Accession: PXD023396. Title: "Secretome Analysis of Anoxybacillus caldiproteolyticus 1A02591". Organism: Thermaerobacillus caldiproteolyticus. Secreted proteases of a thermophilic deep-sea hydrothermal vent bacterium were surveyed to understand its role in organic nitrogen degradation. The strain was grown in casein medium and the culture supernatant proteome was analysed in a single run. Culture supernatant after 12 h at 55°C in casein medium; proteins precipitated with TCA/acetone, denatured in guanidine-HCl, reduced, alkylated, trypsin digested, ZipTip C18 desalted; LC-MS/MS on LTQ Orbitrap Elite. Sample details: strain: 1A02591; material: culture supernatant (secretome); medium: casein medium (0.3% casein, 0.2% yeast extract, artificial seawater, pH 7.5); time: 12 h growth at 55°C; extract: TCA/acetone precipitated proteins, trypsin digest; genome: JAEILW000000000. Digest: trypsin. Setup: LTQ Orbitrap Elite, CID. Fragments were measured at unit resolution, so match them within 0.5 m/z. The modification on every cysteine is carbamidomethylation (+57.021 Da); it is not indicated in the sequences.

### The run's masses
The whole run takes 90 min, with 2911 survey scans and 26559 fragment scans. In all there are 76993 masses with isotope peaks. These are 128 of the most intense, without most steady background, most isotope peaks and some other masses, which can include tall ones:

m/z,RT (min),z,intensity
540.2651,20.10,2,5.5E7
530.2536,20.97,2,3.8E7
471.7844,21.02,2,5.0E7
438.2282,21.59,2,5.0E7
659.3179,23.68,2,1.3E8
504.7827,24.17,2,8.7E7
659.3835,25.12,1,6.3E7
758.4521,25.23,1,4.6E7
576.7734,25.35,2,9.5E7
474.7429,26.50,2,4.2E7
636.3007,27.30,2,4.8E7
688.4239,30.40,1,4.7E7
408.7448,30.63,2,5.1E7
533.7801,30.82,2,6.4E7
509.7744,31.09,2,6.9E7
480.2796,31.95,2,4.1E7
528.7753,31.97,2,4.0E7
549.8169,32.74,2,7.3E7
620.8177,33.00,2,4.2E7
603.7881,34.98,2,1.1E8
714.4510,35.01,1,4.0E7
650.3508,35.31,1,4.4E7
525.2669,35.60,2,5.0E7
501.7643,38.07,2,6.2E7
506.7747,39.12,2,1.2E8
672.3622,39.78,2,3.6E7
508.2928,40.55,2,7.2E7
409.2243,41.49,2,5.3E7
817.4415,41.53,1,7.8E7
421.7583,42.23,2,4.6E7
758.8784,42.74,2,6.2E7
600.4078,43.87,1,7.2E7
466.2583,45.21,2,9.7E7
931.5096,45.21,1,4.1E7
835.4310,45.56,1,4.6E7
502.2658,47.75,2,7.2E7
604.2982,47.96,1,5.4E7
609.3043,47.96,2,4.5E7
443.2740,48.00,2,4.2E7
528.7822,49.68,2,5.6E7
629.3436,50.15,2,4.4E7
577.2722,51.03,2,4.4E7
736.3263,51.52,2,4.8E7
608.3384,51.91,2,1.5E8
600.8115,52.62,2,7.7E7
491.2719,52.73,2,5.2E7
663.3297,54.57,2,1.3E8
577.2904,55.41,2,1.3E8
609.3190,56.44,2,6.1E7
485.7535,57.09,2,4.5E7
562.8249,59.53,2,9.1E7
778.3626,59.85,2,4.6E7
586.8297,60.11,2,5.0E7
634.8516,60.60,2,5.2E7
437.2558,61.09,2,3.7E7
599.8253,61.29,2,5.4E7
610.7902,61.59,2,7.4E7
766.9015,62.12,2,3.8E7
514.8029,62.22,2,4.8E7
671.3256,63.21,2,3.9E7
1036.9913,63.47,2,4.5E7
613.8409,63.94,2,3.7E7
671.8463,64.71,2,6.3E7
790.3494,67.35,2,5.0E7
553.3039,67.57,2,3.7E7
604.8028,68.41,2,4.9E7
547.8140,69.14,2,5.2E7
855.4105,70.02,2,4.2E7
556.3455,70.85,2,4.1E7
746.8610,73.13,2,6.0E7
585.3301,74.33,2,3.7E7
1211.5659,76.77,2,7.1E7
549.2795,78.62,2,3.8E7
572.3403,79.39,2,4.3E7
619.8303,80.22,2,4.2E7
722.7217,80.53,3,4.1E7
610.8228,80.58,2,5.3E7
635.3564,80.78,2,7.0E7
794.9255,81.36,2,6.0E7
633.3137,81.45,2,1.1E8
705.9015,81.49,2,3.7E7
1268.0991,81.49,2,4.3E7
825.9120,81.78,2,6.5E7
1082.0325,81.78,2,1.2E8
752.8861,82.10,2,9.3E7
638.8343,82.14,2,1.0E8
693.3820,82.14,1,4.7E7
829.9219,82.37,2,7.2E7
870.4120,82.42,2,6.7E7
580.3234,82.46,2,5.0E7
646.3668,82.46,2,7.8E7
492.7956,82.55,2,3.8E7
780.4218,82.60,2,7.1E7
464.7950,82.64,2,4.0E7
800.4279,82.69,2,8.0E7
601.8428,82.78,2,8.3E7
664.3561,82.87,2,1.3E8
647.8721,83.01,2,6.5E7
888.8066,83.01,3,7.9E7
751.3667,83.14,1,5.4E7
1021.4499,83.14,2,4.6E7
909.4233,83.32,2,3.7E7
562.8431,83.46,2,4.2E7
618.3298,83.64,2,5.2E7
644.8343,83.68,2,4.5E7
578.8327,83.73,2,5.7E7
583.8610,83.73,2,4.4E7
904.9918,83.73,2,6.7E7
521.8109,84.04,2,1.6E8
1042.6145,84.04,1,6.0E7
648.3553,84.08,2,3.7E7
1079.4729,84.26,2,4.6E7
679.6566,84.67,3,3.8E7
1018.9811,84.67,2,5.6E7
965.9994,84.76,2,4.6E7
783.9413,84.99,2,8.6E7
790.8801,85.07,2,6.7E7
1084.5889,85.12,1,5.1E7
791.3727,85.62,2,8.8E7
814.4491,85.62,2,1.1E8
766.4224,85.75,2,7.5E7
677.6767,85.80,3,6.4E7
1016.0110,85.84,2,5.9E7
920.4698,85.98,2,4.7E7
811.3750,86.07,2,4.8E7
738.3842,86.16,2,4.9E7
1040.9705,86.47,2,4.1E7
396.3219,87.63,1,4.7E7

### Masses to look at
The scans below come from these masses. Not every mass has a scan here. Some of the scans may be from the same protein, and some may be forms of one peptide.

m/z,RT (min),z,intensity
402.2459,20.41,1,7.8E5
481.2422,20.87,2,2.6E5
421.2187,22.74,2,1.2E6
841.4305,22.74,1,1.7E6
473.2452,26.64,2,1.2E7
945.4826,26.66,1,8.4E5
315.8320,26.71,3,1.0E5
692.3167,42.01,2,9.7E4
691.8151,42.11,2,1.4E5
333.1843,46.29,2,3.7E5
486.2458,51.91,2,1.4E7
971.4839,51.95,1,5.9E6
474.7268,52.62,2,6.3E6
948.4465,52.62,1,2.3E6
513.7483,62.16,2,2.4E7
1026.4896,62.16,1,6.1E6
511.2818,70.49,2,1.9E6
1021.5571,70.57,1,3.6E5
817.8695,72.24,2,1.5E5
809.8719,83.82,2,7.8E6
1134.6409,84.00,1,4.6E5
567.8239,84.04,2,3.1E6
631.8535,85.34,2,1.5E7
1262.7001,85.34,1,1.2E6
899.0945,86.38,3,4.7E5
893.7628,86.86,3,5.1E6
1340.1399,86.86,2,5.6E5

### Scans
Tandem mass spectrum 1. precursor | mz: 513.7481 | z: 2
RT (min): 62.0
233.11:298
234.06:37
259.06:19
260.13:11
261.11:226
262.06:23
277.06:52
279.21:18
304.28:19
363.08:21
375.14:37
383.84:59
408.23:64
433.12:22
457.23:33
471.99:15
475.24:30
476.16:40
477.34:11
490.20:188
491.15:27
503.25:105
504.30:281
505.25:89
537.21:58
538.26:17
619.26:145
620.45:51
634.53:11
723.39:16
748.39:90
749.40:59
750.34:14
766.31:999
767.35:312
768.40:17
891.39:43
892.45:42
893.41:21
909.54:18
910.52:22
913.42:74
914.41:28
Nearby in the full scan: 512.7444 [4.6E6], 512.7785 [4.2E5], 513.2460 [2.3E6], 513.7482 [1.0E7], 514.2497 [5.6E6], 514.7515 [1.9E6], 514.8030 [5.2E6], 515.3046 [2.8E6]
Assignments: 433.12 = y3 +EER, 490.20 = y4 +G, 619.26 = y5 +E, 766.31 = y6 +F, 383.84 = y6++, 913.42 = y7 +F, 457.23 = y7++, 261.11 = b2 +IF, 408.23 = b3 +F, 537.21 = b4 +E, 748.39 = y6-H2O, 233.11 = a2, 491.15 = y4 13C, 538.26 = b4 13C, 620.45 = y5 13C, 767.35 = y6 13C, 914.41 = y7 13C
Likeliest peptide: IFFEGEER
Match probability: 99%
Protein: M3 family oligoendopeptidase (HNR31_001020, A0A7V9Z563, Thermaerobacillus caldiproteolyticus)

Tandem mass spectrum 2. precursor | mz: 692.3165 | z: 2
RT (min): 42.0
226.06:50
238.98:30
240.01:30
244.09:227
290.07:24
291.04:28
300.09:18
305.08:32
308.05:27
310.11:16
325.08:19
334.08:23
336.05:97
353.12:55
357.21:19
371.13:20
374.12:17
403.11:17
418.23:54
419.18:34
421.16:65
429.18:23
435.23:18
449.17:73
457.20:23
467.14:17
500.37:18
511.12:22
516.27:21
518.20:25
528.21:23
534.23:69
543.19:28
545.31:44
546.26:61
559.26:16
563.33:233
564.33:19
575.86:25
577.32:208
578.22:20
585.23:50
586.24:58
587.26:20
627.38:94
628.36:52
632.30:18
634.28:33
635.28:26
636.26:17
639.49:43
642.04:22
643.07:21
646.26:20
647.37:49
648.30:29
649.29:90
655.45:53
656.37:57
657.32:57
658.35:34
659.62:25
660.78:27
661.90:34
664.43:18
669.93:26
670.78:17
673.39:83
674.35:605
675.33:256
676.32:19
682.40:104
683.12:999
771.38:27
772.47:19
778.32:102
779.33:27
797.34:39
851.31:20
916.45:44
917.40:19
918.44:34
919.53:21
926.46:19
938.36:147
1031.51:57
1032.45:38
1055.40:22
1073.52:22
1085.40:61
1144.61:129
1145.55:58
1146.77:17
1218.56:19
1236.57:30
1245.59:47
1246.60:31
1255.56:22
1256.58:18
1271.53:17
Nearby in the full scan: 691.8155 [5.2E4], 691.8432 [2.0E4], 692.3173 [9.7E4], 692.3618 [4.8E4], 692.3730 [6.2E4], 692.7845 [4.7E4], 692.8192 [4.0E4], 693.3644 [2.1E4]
Assignments: 457.20 = y3 +FYK, 586.24 = y4 +E, 916.45 = y7 +TND, 1031.51 = y8 +D, 1144.61 = y9 +I, 1245.59 = y10 +T, 682.40 = b6, 1073.52 = b9 +DEF, 1236.57 = b10 +Y, 449.17 = b4-H2O, 683.12 = prec-H2O++, 587.26 = y4 13C, 917.40 = y7 13C, 1032.45 = y8 13C, 1145.55 = y9 13C, 1246.60 = y10 13C
Likeliest peptide: HTIDTNDEFYK selected as M+1
Match probability: 99%
Protein: M3 family oligoendopeptidase (HNR31_001020, A0A7V9Z563, Thermaerobacillus caldiproteolyticus)

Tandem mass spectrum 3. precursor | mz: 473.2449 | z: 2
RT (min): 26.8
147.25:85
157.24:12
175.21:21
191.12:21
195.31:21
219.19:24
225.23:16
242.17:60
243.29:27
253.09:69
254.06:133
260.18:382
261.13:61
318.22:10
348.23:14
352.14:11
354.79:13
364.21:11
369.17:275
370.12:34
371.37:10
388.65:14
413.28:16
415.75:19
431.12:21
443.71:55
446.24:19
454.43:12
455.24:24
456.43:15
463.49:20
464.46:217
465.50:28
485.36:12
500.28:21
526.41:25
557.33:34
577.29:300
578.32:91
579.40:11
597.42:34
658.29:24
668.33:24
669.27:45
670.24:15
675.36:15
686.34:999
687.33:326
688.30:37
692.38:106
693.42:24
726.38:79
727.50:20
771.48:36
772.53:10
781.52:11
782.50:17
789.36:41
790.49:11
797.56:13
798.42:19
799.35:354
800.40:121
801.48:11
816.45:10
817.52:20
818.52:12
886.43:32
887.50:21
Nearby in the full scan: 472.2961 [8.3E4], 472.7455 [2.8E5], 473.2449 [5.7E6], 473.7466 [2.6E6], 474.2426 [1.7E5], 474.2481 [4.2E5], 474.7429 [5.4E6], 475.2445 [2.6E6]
Assignments: 147.25 = y1 +K, 260.18 = y2 +I, 577.29 = y5 +MGE, 692.38 = y6 +D, 789.36 = y7 +P, 254.06 = b2 +RP, 369.17 = b3 +D, 500.28 = b4 +M, 557.33 = b5 +G, 686.34 = b6 +E, 799.35 = b7 +I, 242.17 = y2-H2O, 668.33 = b6-H2O, 669.27 = b6-NH3, 658.29 = a6, 464.46 = prec-H2O++, 370.12 = b3 13C, 578.32 = y5 13C, 670.24 = b6-NH3 13C, 687.33 = b6 13C, 693.42 = y6 13C, 790.49 = y7 13C, 800.40 = b7 13C
Likeliest peptide: RPDMGEIK
Match probability: 99%
Protein: M3 family oligoendopeptidase (HNR31_001020, A0A7V9Z563, Thermaerobacillus caldiproteolyticus)

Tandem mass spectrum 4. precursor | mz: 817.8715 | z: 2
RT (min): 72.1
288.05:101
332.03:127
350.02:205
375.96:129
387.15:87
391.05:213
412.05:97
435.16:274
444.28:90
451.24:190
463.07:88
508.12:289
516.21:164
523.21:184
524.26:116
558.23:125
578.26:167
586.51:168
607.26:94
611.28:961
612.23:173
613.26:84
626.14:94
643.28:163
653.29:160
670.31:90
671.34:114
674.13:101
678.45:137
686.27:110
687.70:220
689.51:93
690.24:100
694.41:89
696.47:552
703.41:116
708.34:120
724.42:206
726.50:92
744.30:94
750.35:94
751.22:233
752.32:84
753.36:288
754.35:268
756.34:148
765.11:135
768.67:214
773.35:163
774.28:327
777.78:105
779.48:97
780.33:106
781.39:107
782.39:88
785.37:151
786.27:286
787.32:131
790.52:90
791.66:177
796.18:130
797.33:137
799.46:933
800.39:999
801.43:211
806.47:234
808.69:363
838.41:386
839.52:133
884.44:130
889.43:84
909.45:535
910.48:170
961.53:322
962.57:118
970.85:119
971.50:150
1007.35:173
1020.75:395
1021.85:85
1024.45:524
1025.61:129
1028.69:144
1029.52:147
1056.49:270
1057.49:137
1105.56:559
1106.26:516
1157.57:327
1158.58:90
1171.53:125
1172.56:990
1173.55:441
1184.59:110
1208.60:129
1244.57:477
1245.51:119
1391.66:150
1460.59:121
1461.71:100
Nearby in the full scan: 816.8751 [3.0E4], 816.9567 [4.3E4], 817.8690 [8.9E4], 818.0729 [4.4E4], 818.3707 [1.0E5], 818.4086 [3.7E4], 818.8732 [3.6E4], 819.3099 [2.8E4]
Assignments: 288.05 = y2 +IR, 451.24 = y3 +Y, 611.28 = y4 +C, 724.42 = y5 +I, 838.41 = y6 +N, 909.45 = y7 +A, 1056.49 = y8 +M(+15.99), 1157.57 = y9 +T, 1244.57 = y10 +S, 1391.66 = y11 +F, 696.47 = y11++, 391.05 = b3 +NEF, 797.33 = b7, 1024.45 = b9 +NI, 1460.59 = b12 +CYI, 708.34 = b6-H2O, 780.33 = b7-NH3, 808.69 = prec-H2O++, 612.23 = y4 13C, 839.52 = y6 13C, 910.48 = y7 13C, 1025.61 = b9 13C, 1057.49 = y8 13C, 1158.58 = y9 13C, 1245.51 = y10 13C, 1461.71 = b12 13C
Likeliest peptide: NEFSTM(+15.99)ANICYIR
Match probability: 99%
Protein: M3 family oligoendopeptidase (HNR31_001020, A0A7V9Z563, Thermaerobacillus caldiproteolyticus)

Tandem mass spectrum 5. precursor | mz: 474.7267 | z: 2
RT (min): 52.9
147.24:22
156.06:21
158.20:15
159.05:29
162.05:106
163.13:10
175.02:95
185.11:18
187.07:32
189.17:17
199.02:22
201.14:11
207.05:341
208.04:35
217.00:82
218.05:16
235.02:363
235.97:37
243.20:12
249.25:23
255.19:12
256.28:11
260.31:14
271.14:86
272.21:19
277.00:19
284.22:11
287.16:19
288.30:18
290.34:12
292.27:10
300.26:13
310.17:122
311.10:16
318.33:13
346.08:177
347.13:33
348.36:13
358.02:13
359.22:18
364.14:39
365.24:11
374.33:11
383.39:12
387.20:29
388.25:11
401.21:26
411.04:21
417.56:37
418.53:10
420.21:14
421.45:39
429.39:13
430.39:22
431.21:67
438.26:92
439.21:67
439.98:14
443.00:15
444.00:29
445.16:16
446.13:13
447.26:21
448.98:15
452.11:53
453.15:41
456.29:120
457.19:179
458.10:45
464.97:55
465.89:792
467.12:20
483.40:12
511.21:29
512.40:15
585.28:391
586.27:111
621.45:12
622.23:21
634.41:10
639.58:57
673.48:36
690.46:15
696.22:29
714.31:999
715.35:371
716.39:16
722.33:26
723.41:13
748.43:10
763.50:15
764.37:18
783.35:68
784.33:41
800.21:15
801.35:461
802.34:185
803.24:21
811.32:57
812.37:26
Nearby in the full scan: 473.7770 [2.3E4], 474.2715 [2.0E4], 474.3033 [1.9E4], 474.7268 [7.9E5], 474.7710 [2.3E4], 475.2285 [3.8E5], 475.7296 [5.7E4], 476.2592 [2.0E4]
Assignments: 147.24 = y1 +K, 310.17 = y2 +Y, 438.26 = y3 +Q, 585.28 = y4 +F, 714.31 = y5 +E, 801.35 = y6 +S, 401.21 = y6++, 235.02 = b2 +FS, 364.14 = b3 +E, 511.21 = b4 +F, 802.34 = b6 +QY, 696.22 = y5-H2O, 783.35 = y6-H2O, 217.00 = b2-H2O, 346.08 = b3-H2O, 622.23 = b5-NH3, 207.05 = a2, 465.89 = prec-H2O++, 365.24 = b3 13C, 586.27 = y4 13C, 715.35 = y5 13C, 803.24 = b6 13C
Likeliest peptide: FSEFQYK
Match probability: 99%
Protein: M3 family oligoendopeptidase (HNR31_001020, A0A7V9Z563, Thermaerobacillus caldiproteolyticus)

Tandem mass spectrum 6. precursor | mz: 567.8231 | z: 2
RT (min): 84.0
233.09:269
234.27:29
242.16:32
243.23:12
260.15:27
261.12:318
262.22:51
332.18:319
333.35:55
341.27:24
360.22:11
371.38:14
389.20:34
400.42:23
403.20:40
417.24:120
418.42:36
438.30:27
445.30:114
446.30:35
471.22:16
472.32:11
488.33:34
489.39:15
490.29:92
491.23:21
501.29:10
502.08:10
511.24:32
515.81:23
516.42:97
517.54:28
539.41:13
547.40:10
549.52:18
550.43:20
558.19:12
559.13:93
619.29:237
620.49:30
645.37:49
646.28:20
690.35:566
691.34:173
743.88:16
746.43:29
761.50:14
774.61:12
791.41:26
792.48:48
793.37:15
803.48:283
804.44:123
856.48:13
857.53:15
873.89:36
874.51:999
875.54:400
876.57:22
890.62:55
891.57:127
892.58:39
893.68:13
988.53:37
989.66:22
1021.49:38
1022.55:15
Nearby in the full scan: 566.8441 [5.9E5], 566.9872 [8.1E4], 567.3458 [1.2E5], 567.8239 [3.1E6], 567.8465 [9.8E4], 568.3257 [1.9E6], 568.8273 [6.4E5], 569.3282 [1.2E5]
Assignments: 260.15 = y2 +LK, 389.20 = y3 +E, 490.29 = y4 +T, 619.29 = y5 +E, 690.35 = y6 +A, 803.48 = y7 +L, 874.51 = y8 +A, 1021.49 = y9 +F, 511.24 = y9++, 261.12 = b2 +LF, 332.18 = b3 +A, 445.30 = b4 +L, 516.42 = b5 +A, 645.37 = b6 +E, 746.43 = b7 +T, 988.53 = b9 +EL, 242.16 = y2-H2O, 233.09 = a2, 417.24 = a4, 488.33 = a5, 559.13 = prec-H2O++, 446.30 = b4 13C, 491.23 = y4 13C, 517.54 = b5 13C, 620.49 = y5 13C, 646.28 = b6 13C, 691.34 = y6 13C, 804.44 = y7 13C, 989.66 = b9 13C, 1022.55 = y9 13C
Likeliest peptide: LFALAETELK
Match probability: 99%
Protein: M3 family oligoendopeptidase (HNR31_001020, A0A7V9Z563, Thermaerobacillus caldiproteolyticus)

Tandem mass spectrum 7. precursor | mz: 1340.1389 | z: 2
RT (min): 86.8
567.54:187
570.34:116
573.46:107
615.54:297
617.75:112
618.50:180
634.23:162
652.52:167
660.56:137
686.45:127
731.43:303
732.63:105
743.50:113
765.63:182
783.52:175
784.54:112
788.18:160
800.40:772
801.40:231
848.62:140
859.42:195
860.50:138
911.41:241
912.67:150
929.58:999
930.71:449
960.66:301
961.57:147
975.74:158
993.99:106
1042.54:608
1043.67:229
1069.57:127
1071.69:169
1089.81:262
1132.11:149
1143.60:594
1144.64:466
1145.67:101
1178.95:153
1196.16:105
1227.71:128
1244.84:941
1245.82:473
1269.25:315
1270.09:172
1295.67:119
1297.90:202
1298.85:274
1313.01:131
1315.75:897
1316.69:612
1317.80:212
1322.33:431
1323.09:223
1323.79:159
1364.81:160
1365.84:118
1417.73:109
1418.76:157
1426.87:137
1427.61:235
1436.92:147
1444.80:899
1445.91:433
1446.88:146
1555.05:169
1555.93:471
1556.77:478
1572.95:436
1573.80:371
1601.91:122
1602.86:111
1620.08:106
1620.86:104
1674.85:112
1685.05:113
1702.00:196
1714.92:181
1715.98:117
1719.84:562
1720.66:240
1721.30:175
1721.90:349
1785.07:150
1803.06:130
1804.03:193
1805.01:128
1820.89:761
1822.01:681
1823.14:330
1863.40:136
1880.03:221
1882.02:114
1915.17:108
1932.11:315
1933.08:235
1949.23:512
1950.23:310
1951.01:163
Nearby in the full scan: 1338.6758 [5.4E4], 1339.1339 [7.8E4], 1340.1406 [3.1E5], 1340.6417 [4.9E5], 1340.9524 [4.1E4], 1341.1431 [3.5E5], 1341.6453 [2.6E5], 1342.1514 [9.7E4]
Assignments: 615.54 = y5, 743.50 = y6 +Q, 800.40 = y7 +G, 929.58 = y8 +E, 1042.54 = y9 +I, 1143.60 = y10 +T, 1244.84 = y11 +T, 1315.75 = y12 +A, 1444.80 = y13 +E, 1572.95 = y14 +Q, 1719.84 = y15 +F, 1820.89 = y16 +T, 1949.23 = y17 +Q, 1269.25 = y22++, 618.50 = b6, 731.43 = b7 +L, 859.42 = b8 +Q, 960.66 = b9 +T, 1364.81 = b12 +FQE, 1880.03 = b17, 783.52 = y7-NH3, 1227.71 = y11-NH3, 1417.73 = b13-H2O, 1418.76 = b13-NH3, 732.63 = b7 13C, 784.54 = y7-NH3 13C, 801.40 = y7 13C, 860.50 = b8 13C, 930.71 = y8 13C, 961.57 = b9 13C, 1043.67 = y9 13C, 1144.64 = y10 13C, 1245.82 = y11 13C, 1316.69 = y12 13C, 1365.84 = b12 13C, 1445.91 = y13 13C, 1573.80 = y14 13C, 1720.66 = y15 13C, 1822.01 = y16 13C, 1950.23 = y17 13C
Likeliest peptide: AAFQEALQTFQEATTIEGQHEAMK
Match probability: 99%
Protein: M3 family oligoendopeptidase (HNR31_001020, A0A7V9Z563, Thermaerobacillus caldiproteolyticus)

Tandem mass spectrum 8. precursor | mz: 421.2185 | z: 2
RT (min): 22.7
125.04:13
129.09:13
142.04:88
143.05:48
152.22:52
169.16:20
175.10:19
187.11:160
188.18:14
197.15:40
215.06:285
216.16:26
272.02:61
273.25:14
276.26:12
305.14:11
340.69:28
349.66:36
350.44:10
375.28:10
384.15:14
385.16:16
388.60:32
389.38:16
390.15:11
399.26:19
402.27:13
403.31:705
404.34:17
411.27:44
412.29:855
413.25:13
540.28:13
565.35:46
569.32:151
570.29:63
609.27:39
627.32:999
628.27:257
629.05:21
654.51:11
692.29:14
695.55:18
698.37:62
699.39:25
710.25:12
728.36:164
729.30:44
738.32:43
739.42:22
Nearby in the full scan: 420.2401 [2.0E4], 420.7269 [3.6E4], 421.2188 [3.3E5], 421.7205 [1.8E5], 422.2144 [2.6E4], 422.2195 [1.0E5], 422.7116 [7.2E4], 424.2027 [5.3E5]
Assignments: 411.27 = y3 +YTK, 627.32 = y5 +SE, 728.36 = y6 +T, 215.06 = b2 +LT, 609.27 = y5-H2O, 197.15 = b2-H2O, 187.11 = a2, 412.29 = prec-H2O++, 628.27 = y5 13C, 729.30 = y6 13C
Likeliest peptide: LTSEYTK
Match probability: 90%
Protein: M3 family oligoendopeptidase (HNR31_001020, A0A7V9Z563, Thermaerobacillus caldiproteolyticus)

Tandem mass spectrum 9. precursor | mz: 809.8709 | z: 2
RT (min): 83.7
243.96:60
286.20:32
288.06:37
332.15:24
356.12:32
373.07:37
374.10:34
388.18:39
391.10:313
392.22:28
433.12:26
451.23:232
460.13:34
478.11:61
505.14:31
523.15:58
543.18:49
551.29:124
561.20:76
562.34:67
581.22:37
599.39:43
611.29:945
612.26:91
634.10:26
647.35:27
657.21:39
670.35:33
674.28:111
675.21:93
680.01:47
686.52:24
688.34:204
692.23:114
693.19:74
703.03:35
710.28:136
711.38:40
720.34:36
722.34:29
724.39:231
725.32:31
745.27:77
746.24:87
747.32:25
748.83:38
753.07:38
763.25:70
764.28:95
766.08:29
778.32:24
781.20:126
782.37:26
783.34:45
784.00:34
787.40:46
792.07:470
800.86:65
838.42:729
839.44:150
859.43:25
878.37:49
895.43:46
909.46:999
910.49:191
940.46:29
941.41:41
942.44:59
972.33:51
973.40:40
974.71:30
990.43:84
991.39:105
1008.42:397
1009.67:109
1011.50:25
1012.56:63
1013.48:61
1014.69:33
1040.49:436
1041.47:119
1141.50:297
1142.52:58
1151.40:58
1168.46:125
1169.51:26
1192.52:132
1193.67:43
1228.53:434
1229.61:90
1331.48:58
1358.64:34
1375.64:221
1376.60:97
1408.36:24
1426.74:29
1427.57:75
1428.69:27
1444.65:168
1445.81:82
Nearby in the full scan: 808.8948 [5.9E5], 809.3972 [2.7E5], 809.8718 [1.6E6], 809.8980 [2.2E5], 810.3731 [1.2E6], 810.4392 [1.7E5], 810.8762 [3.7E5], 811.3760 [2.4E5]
Compared with scan 4, this peptide measures about 16.00 Da lighter. Shared peaks include scan 4's b3, y3, y4, y5, y6 and y7. Shifted by that mass: scan 4's b7 to 781.20, b9 to 1008.42, b12 to 1444.65, y8 to 1040.49, y9 to 1141.50.
Assignments: 451.23 = y3 +YIR, 611.29 = y4 +C, 724.39 = y5 +I, 838.42 = y6 +N, 909.46 = y7 +A, 1040.49 = y8 +M, 1141.50 = y9 +T, 1228.53 = y10 +S, 1375.64 = y11 +F, 688.34 = y11++, 391.10 = b3 +NEF, 478.11 = b4 +S, 710.28 = b6 +TM, 781.20 = b7 +A, 895.43 = b8 +N, 1008.42 = b9 +I, 1168.46 = b10 +C, 1331.48 = b11 +Y, 1444.65 = b12 +I, 1358.64 = y11-NH3, 373.07 = b3-H2O, 460.13 = b4-H2O, 561.20 = b5-H2O, 692.23 = b6-H2O, 763.25 = b7-H2O, 764.28 = b7-NH3, 878.37 = b8-NH3, 990.43 = b9-H2O, 991.39 = b9-NH3, 1151.40 = b10-NH3, 1427.57 = b12-NH3, 551.29 = a5, 800.86 = prec-H2O++, 392.22 = b3 13C, 612.26 = y4 13C, 711.38 = b6 13C, 725.32 = y5 13C, 782.37 = b7 13C, 839.44 = y6 13C, 910.49 = y7 13C, 1041.47 = y8 13C, 1142.52 = y9 13C, 1169.51 = b10 13C, 1229.61 = y10 13C, 1376.60 = y11 13C, 1428.69 = b12-NH3 13C, 1445.81 = b12 13C
Likeliest peptide: NEFSTMANICYIR
Match probability: 99%
Protein: M3 family oligoendopeptidase (HNR31_001020, A0A7V9Z563, Thermaerobacillus caldiproteolyticus)

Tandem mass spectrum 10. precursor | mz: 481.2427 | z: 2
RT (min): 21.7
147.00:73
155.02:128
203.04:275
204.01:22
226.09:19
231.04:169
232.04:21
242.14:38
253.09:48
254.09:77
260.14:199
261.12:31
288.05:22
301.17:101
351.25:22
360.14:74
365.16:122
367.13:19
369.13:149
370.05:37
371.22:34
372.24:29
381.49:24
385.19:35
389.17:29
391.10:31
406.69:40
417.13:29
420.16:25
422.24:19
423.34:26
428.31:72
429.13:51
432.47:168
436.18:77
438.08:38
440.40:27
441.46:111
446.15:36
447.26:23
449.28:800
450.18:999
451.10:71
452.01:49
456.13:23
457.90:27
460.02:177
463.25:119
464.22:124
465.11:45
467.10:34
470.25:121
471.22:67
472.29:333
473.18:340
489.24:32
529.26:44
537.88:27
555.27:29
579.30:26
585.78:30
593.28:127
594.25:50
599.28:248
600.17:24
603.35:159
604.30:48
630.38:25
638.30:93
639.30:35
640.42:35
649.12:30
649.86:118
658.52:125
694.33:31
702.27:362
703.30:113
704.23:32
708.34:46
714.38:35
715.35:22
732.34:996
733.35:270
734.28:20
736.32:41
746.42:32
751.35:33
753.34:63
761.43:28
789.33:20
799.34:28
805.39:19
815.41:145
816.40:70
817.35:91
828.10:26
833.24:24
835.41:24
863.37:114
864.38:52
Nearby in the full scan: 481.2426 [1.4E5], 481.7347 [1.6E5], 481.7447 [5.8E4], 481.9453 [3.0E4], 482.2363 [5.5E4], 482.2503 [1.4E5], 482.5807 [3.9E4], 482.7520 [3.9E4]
Against scan 3, the neutral mass is about 16.00 Da heavier. Recurring here: that scan's b2, b3 and y2. Shifted by that mass: scan 3's b6 to 702.27, b7 to 815.41, y5 to 593.28, y6 to 708.34, y7 to 805.39.
Assignments: 260.14 = y2 +IK, 389.17 = y3 +E, 446.15 = y4 +G, 593.28 = y5 +M(+15.99), 708.34 = y6 +D, 805.39 = y7 +P, 254.09 = b2 +RP, 369.13 = b3 +D, 702.27 = b6 +M(+15.99)GE, 815.41 = b7 +I, 242.14 = y2-H2O, 428.31 = y4-H2O, 351.25 = b3-H2O, 555.27 = b5-H2O, 226.09 = a2, 472.29 = prec-H2O++, 473.18 = prec-NH3++, 370.05 = b3 13C, 594.25 = y5 13C, 703.30 = b6 13C, 816.40 = b7 13C
Likeliest peptide: RPDM(+15.99)GEIK
Match probability: 90%
Protein: M3 family oligoendopeptidase (HNR31_001020, A0A7V9Z563, Thermaerobacillus caldiproteolyticus)

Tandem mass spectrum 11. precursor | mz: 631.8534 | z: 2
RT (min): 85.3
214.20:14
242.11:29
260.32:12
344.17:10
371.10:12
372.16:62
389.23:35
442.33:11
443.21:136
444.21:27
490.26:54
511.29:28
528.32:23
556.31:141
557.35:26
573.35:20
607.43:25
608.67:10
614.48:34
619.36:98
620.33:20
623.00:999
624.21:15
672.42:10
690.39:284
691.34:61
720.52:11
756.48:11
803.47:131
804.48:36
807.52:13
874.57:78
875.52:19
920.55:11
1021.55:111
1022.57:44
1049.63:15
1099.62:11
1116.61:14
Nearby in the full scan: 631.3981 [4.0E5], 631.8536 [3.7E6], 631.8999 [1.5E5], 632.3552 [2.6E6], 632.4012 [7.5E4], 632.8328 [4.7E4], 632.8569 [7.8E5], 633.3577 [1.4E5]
Relative to scan 6, this peptide measures about 128.06 Da heavier. Recurring here: scan 6's y4, y5, y6, y7, y9 and y9++. Moved by the same mass: scan 6's b4 to 573.35 (b5 here).
Assignments: 490.26 = y4, 619.36 = y5 +E, 690.39 = y6 +A, 803.47 = y7 +L, 1021.55 = y9 +FA, 511.29 = y9++, 242.11 = b2 +QL, 573.35 = b5 +FAL, 372.16 = b3-NH3, 443.21 = b4-NH3, 556.31 = b5-NH3, 1099.62 = b10-NH3, 214.20 = a2, 623.00 = prec-H2O++, 444.21 = b4-NH3 13C, 557.35 = b5-NH3 13C, 620.33 = y5 13C, 691.34 = y6 13C, 804.48 = y7 13C, 1022.57 = y9 13C
Likeliest peptide: QLFALAETELK
Match probability: 99%
Protein: M3 family oligoendopeptidase (HNR31_001020, A0A7V9Z563, Thermaerobacillus caldiproteolyticus)

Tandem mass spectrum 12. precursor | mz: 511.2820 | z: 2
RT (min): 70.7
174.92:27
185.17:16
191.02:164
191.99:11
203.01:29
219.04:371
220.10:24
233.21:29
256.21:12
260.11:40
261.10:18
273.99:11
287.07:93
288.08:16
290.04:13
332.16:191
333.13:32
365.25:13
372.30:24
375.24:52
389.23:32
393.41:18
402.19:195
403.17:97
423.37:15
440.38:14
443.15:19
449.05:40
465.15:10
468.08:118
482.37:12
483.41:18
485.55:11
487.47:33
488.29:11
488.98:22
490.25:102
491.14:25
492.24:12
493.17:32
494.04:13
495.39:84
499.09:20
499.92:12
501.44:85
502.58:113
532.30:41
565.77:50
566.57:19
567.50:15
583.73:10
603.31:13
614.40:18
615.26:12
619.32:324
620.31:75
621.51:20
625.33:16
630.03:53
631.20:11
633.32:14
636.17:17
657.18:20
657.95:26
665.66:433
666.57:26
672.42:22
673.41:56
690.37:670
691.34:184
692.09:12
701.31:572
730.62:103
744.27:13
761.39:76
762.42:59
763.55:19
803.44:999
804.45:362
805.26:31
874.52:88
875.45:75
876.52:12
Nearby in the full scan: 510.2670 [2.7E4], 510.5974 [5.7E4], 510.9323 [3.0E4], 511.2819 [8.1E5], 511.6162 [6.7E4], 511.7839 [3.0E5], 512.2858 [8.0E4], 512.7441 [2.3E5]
Compared with scan 6, the neutral mass is about 113.08 Da lighter. Recurring here: scan 6's y2, y3, y4, y5, y6, y7 and y8. Shifted by that mass: scan 6's b3 to 219.04 (b2 here), b4 to 332.16 (b3 here), b6 to 532.30 (b5 here), b9 to 875.45 (b8 here).
Assignments: 260.11 = y2 +LK, 389.23 = y3 +E, 490.25 = y4 +T, 619.32 = y5 +E, 690.37 = y6 +A, 803.44 = y7 +L, 402.19 = y7++, 874.52 = y8 +A, 219.04 = b2 +FA, 332.16 = b3 +L, 532.30 = b5 +AE, 875.45 = b8 +TEL, 372.30 = y3-NH3, 672.42 = y6-H2O, 673.41 = y6-NH3, 191.02 = a2, 375.24 = a4, 502.58 = prec-H2O++, 491.14 = y4 13C, 620.31 = y5 13C, 691.34 = y6 13C, 804.45 = y7 13C, 876.52 = b8 13C
Likeliest peptide: FALAETELK
Match probability: 99%
Protein: M3 family oligoendopeptidase (HNR31_001020, A0A7V9Z563, Thermaerobacillus caldiproteolyticus)

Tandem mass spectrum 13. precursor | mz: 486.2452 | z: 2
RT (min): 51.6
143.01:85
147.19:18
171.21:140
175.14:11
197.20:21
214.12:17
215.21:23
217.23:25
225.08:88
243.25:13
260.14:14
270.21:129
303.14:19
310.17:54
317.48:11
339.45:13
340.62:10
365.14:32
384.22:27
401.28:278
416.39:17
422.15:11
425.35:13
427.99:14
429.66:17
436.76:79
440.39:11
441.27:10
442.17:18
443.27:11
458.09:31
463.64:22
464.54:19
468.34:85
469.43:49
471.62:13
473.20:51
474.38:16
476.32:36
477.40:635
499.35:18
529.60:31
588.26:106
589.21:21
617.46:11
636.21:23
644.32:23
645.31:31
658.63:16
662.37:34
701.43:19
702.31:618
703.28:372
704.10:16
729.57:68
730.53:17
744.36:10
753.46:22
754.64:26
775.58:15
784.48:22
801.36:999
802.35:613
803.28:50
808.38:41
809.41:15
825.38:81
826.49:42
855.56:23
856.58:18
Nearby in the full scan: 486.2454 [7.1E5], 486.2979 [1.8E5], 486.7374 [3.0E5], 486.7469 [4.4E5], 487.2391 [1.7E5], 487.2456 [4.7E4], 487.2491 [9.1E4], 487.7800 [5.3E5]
Assignments: 310.17 = y2 +YK, 473.20 = y3 +Y, 588.26 = y4 +D, 702.31 = y5 +N, 801.36 = y6 +V, 401.28 = y6++, 171.21 = b2 +GL, 270.21 = b3 +V, 384.22 = b4 +N, 662.37 = b6 +DY, 825.38 = b7 +Y, 644.32 = b6-H2O, 645.31 = b6-NH3, 808.38 = b7-NH3, 143.01 = a2, 477.40 = prec-H2O++, 474.38 = y3 13C, 589.21 = y4 13C, 703.28 = y5 13C, 802.35 = y6 13C, 809.41 = b7-NH3 13C, 826.49 = b7 13C
Likeliest peptide: GLVNDYYK
Match probability: 99%
Protein: M3 family oligoendopeptidase (HNR31_001020, A0A7V9Z563, Thermaerobacillus caldiproteolyticus)

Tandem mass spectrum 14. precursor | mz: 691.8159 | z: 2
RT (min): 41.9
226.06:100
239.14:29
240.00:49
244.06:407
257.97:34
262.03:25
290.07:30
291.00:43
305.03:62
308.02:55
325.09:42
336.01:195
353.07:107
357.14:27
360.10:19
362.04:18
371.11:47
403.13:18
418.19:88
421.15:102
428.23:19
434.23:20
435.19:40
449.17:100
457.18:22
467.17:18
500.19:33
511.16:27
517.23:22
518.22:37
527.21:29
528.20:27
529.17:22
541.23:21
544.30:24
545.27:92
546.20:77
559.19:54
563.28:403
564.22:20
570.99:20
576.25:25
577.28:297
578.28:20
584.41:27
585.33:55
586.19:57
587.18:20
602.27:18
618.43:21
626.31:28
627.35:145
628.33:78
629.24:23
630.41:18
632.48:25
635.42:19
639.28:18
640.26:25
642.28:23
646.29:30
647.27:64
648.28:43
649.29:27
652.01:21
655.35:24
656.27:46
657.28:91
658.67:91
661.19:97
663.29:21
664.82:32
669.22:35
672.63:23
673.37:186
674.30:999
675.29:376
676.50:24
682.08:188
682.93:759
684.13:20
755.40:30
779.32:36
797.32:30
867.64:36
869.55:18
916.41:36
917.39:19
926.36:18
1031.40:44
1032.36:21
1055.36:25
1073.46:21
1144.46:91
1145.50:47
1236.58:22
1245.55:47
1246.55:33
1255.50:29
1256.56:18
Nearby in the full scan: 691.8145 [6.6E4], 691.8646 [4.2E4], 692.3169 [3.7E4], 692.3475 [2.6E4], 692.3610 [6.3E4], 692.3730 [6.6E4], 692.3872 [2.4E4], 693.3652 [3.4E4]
Assignments: 457.18 = y3 +FYK, 586.19 = y4 +E, 916.41 = y7 +TND, 1031.40 = y8 +D, 1144.46 = y9 +I, 1245.55 = y10 +T, 239.14 = b2 +HT, 682.08 = b6, 926.36 = b8 +DE, 1073.46 = b9 +F, 1236.58 = b10 +Y, 449.17 = b4-H2O, 779.32 = b7-H2O, 1055.36 = b9-H2O, 682.93 = prec-H2O++, 587.18 = y4 13C, 917.39 = y7 13C, 1032.36 = y8 13C, 1145.50 = y9 13C, 1246.55 = y10 13C
Likeliest peptide: HTIDTNDEFYK
Match probability: 99%
Protein: M3 family oligoendopeptidase (HNR31_001020, A0A7V9Z563, Thermaerobacillus caldiproteolyticus)

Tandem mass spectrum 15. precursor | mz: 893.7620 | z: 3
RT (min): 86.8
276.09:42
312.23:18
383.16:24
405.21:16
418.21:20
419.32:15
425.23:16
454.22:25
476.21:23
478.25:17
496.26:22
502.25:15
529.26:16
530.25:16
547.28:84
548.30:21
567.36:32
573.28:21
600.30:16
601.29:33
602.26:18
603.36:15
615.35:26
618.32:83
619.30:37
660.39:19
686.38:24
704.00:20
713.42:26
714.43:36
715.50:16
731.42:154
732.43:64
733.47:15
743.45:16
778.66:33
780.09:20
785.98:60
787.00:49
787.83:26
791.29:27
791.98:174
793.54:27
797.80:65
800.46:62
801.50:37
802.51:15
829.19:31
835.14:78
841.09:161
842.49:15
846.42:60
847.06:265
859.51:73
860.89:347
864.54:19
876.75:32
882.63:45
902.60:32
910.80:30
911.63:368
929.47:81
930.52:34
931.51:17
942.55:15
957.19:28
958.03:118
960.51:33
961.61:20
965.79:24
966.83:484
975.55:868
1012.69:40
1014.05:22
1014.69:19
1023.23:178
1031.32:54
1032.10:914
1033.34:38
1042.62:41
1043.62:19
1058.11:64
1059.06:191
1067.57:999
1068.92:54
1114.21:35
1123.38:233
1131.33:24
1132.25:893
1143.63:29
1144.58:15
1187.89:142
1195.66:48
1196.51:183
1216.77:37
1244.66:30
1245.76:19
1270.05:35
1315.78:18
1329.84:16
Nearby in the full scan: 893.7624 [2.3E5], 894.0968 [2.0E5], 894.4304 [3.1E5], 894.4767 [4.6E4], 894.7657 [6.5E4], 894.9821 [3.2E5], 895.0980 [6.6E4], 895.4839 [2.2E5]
The same neutral mass as scan 7, in a different charge state and at about the same time. The peaks in common include scan 7's b8, b9, y5, y7, y8, y9, y10 and y11.
Assignments: 615.35 = y5, 800.46 = y7 +GQ, 929.47 = y8 +E, 1042.62 = y9 +I, 1143.63 = y10 +T, 1244.66 = y11 +T, 860.89 = y15++, 1195.66 = y21++, 418.21 = b4, 547.28 = b5 +E, 618.32 = b6 +A, 731.42 = b7 +L, 859.51 = b8 +Q, 960.51 = b9 +T, 601.29 = b6-NH3, 713.42 = b7-H2O, 548.30 = b5 13C, 619.30 = b6 13C, 732.43 = b7 13C, 801.50 = y7 13C, 930.52 = y8 13C, 961.61 = b9 13C, 1043.62 = y9 13C, 1144.58 = y10 13C, 1245.76 = y11 13C
Likeliest peptide: AAFQEALQTFQEATTIEGQHEAMK
Match probability: 99%
Protein: M3 family oligoendopeptidase (HNR31_001020, A0A7V9Z563, Thermaerobacillus caldiproteolyticus)

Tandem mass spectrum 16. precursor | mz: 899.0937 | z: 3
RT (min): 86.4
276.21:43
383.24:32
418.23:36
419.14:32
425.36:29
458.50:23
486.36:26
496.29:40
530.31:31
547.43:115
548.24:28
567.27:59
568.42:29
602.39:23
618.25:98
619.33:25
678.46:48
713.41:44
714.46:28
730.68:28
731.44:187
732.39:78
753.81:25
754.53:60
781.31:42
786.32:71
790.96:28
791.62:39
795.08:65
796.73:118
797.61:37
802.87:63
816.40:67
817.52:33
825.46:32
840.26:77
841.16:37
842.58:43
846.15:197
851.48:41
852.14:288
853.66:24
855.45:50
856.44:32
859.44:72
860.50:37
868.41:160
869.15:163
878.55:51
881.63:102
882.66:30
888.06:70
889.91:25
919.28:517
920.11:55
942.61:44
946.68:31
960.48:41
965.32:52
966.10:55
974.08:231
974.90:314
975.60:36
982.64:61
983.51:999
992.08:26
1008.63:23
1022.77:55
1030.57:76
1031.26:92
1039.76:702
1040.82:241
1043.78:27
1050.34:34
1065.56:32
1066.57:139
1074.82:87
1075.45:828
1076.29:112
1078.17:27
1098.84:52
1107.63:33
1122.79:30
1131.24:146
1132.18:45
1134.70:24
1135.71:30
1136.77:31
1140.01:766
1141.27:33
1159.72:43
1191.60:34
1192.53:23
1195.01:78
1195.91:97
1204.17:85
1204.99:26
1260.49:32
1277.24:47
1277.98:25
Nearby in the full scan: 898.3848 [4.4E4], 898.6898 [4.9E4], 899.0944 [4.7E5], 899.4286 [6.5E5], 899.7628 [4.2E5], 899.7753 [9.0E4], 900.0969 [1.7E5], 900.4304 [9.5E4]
Relative to scan 15, this peptide measures about 16.00 Da heavier. Shared peaks include that scan's b4, b5, b6, b7, b8 and b9. Moved by the same mass, divided by the ion's charge: that scan's y7 to 816.40, y10 to 1159.72, y15++ to 868.41.
Assignments: 816.40 = y7, 1159.72 = y10 +TIE, 868.41 = y15++, 919.28 = y16++ +T, 1039.76 = y18++ +LQ, 1075.45 = y19++ +A, 1140.01 = y20++ +E, 852.14 = y22+++ +FQ, 418.23 = b4, 547.43 = b5 +E, 618.25 = b6 +A, 731.44 = b7 +L, 859.44 = b8 +Q, 960.48 = b9 +T, 1107.63 = b10 +F, 974.08 = y17-H2O++, 548.24 = b5 13C, 619.33 = b6 13C, 732.39 = b7 13C, 817.52 = y7 13C, 860.50 = b8 13C
Likeliest peptide: AAFQEALQTFQEATTIEGQHEAM(+15.99)K
Match probability: 98%
Protein: M3 family oligoendopeptidase (HNR31_001020, A0A7V9Z563, Thermaerobacillus caldiproteolyticus)

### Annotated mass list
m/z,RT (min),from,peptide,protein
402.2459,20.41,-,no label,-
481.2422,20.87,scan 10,RPDM(+15.99)GEIK,M3 family oligoendopeptidase (A0A7V9Z563)
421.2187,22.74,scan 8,LTSEYTK,M3 family oligoendopeptidase (A0A7V9Z563)
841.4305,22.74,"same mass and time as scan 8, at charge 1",LTSEYTK,M3 family oligoendopeptidase (A0A7V9Z563)
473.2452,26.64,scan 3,RPDMGEIK,M3 family oligoendopeptidase (A0A7V9Z563)
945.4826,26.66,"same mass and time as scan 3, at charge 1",RPDMGEIK,M3 family oligoendopeptidase (A0A7V9Z563)
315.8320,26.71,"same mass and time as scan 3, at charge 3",RPDMGEIK,M3 family oligoendopeptidase (A0A7V9Z563)
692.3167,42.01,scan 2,HTIDTNDEFYK selected as M+1,M3 family oligoendopeptidase (A0A7V9Z563)
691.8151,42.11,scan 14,HTIDTNDEFYK,M3 family oligoendopeptidase (A0A7V9Z563)
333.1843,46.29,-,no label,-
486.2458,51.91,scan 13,GLVNDYYK,M3 family oligoendopeptidase (A0A7V9Z563)
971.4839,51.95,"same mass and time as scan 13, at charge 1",GLVNDYYK,M3 family oligoendopeptidase (A0A7V9Z563)
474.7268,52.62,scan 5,FSEFQYK,M3 family oligoendopeptidase (A0A7V9Z563)
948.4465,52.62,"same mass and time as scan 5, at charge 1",FSEFQYK,M3 family oligoendopeptidase (A0A7V9Z563)
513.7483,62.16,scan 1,IFFEGEER,M3 family oligoendopeptidase (A0A7V9Z563)
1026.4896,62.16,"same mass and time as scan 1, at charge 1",IFFEGEER,M3 family oligoendopeptidase (A0A7V9Z563)
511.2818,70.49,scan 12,FALAETELK,M3 family oligoendopeptidase (A0A7V9Z563)
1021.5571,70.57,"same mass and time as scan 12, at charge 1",FALAETELK,M3 family oligoendopeptidase (A0A7V9Z563)
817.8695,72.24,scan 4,NEFSTM(+15.99)ANICYIR,M3 family oligoendopeptidase (A0A7V9Z563)
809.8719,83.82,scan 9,NEFSTMANICYIR,M3 family oligoendopeptidase (A0A7V9Z563)
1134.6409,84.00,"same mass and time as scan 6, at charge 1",LFALAETELK,M3 family oligoendopeptidase (A0A7V9Z563)
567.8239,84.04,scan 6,LFALAETELK,M3 family oligoendopeptidase (A0A7V9Z563)
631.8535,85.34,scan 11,QLFALAETELK,M3 family oligoendopeptidase (A0A7V9Z563)
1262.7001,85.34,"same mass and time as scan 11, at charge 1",QLFALAETELK,M3 family oligoendopeptidase (A0A7V9Z563)
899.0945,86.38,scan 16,AAFQEALQTFQEATTIEGQHEAM(+15.99)K,M3 family oligoendopeptidase (A0A7V9Z563)
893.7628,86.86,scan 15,AAFQEALQTFQEATTIEGQHEAMK,M3 family oligoendopeptidase (A0A7V9Z563)
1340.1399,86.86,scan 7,AAFQEALQTFQEATTIEGQHEAMK,M3 family oligoendopeptidase (A0A7V9Z563)

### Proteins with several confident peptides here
- Scans 1, 2, 3, 4, 5, 6, 7, 8, 9, 10, 11, 12, 13, 14, 15 and 16: 11 peptides of M3 family oligoendopeptidase (HNR31_001020, A0A7V9Z563, Thermaerobacillus caldiproteolyticus). These scans cover residues 3-41, 48-71, 86-93, 111-121, 137-143 and 150-157 of its 564 residues.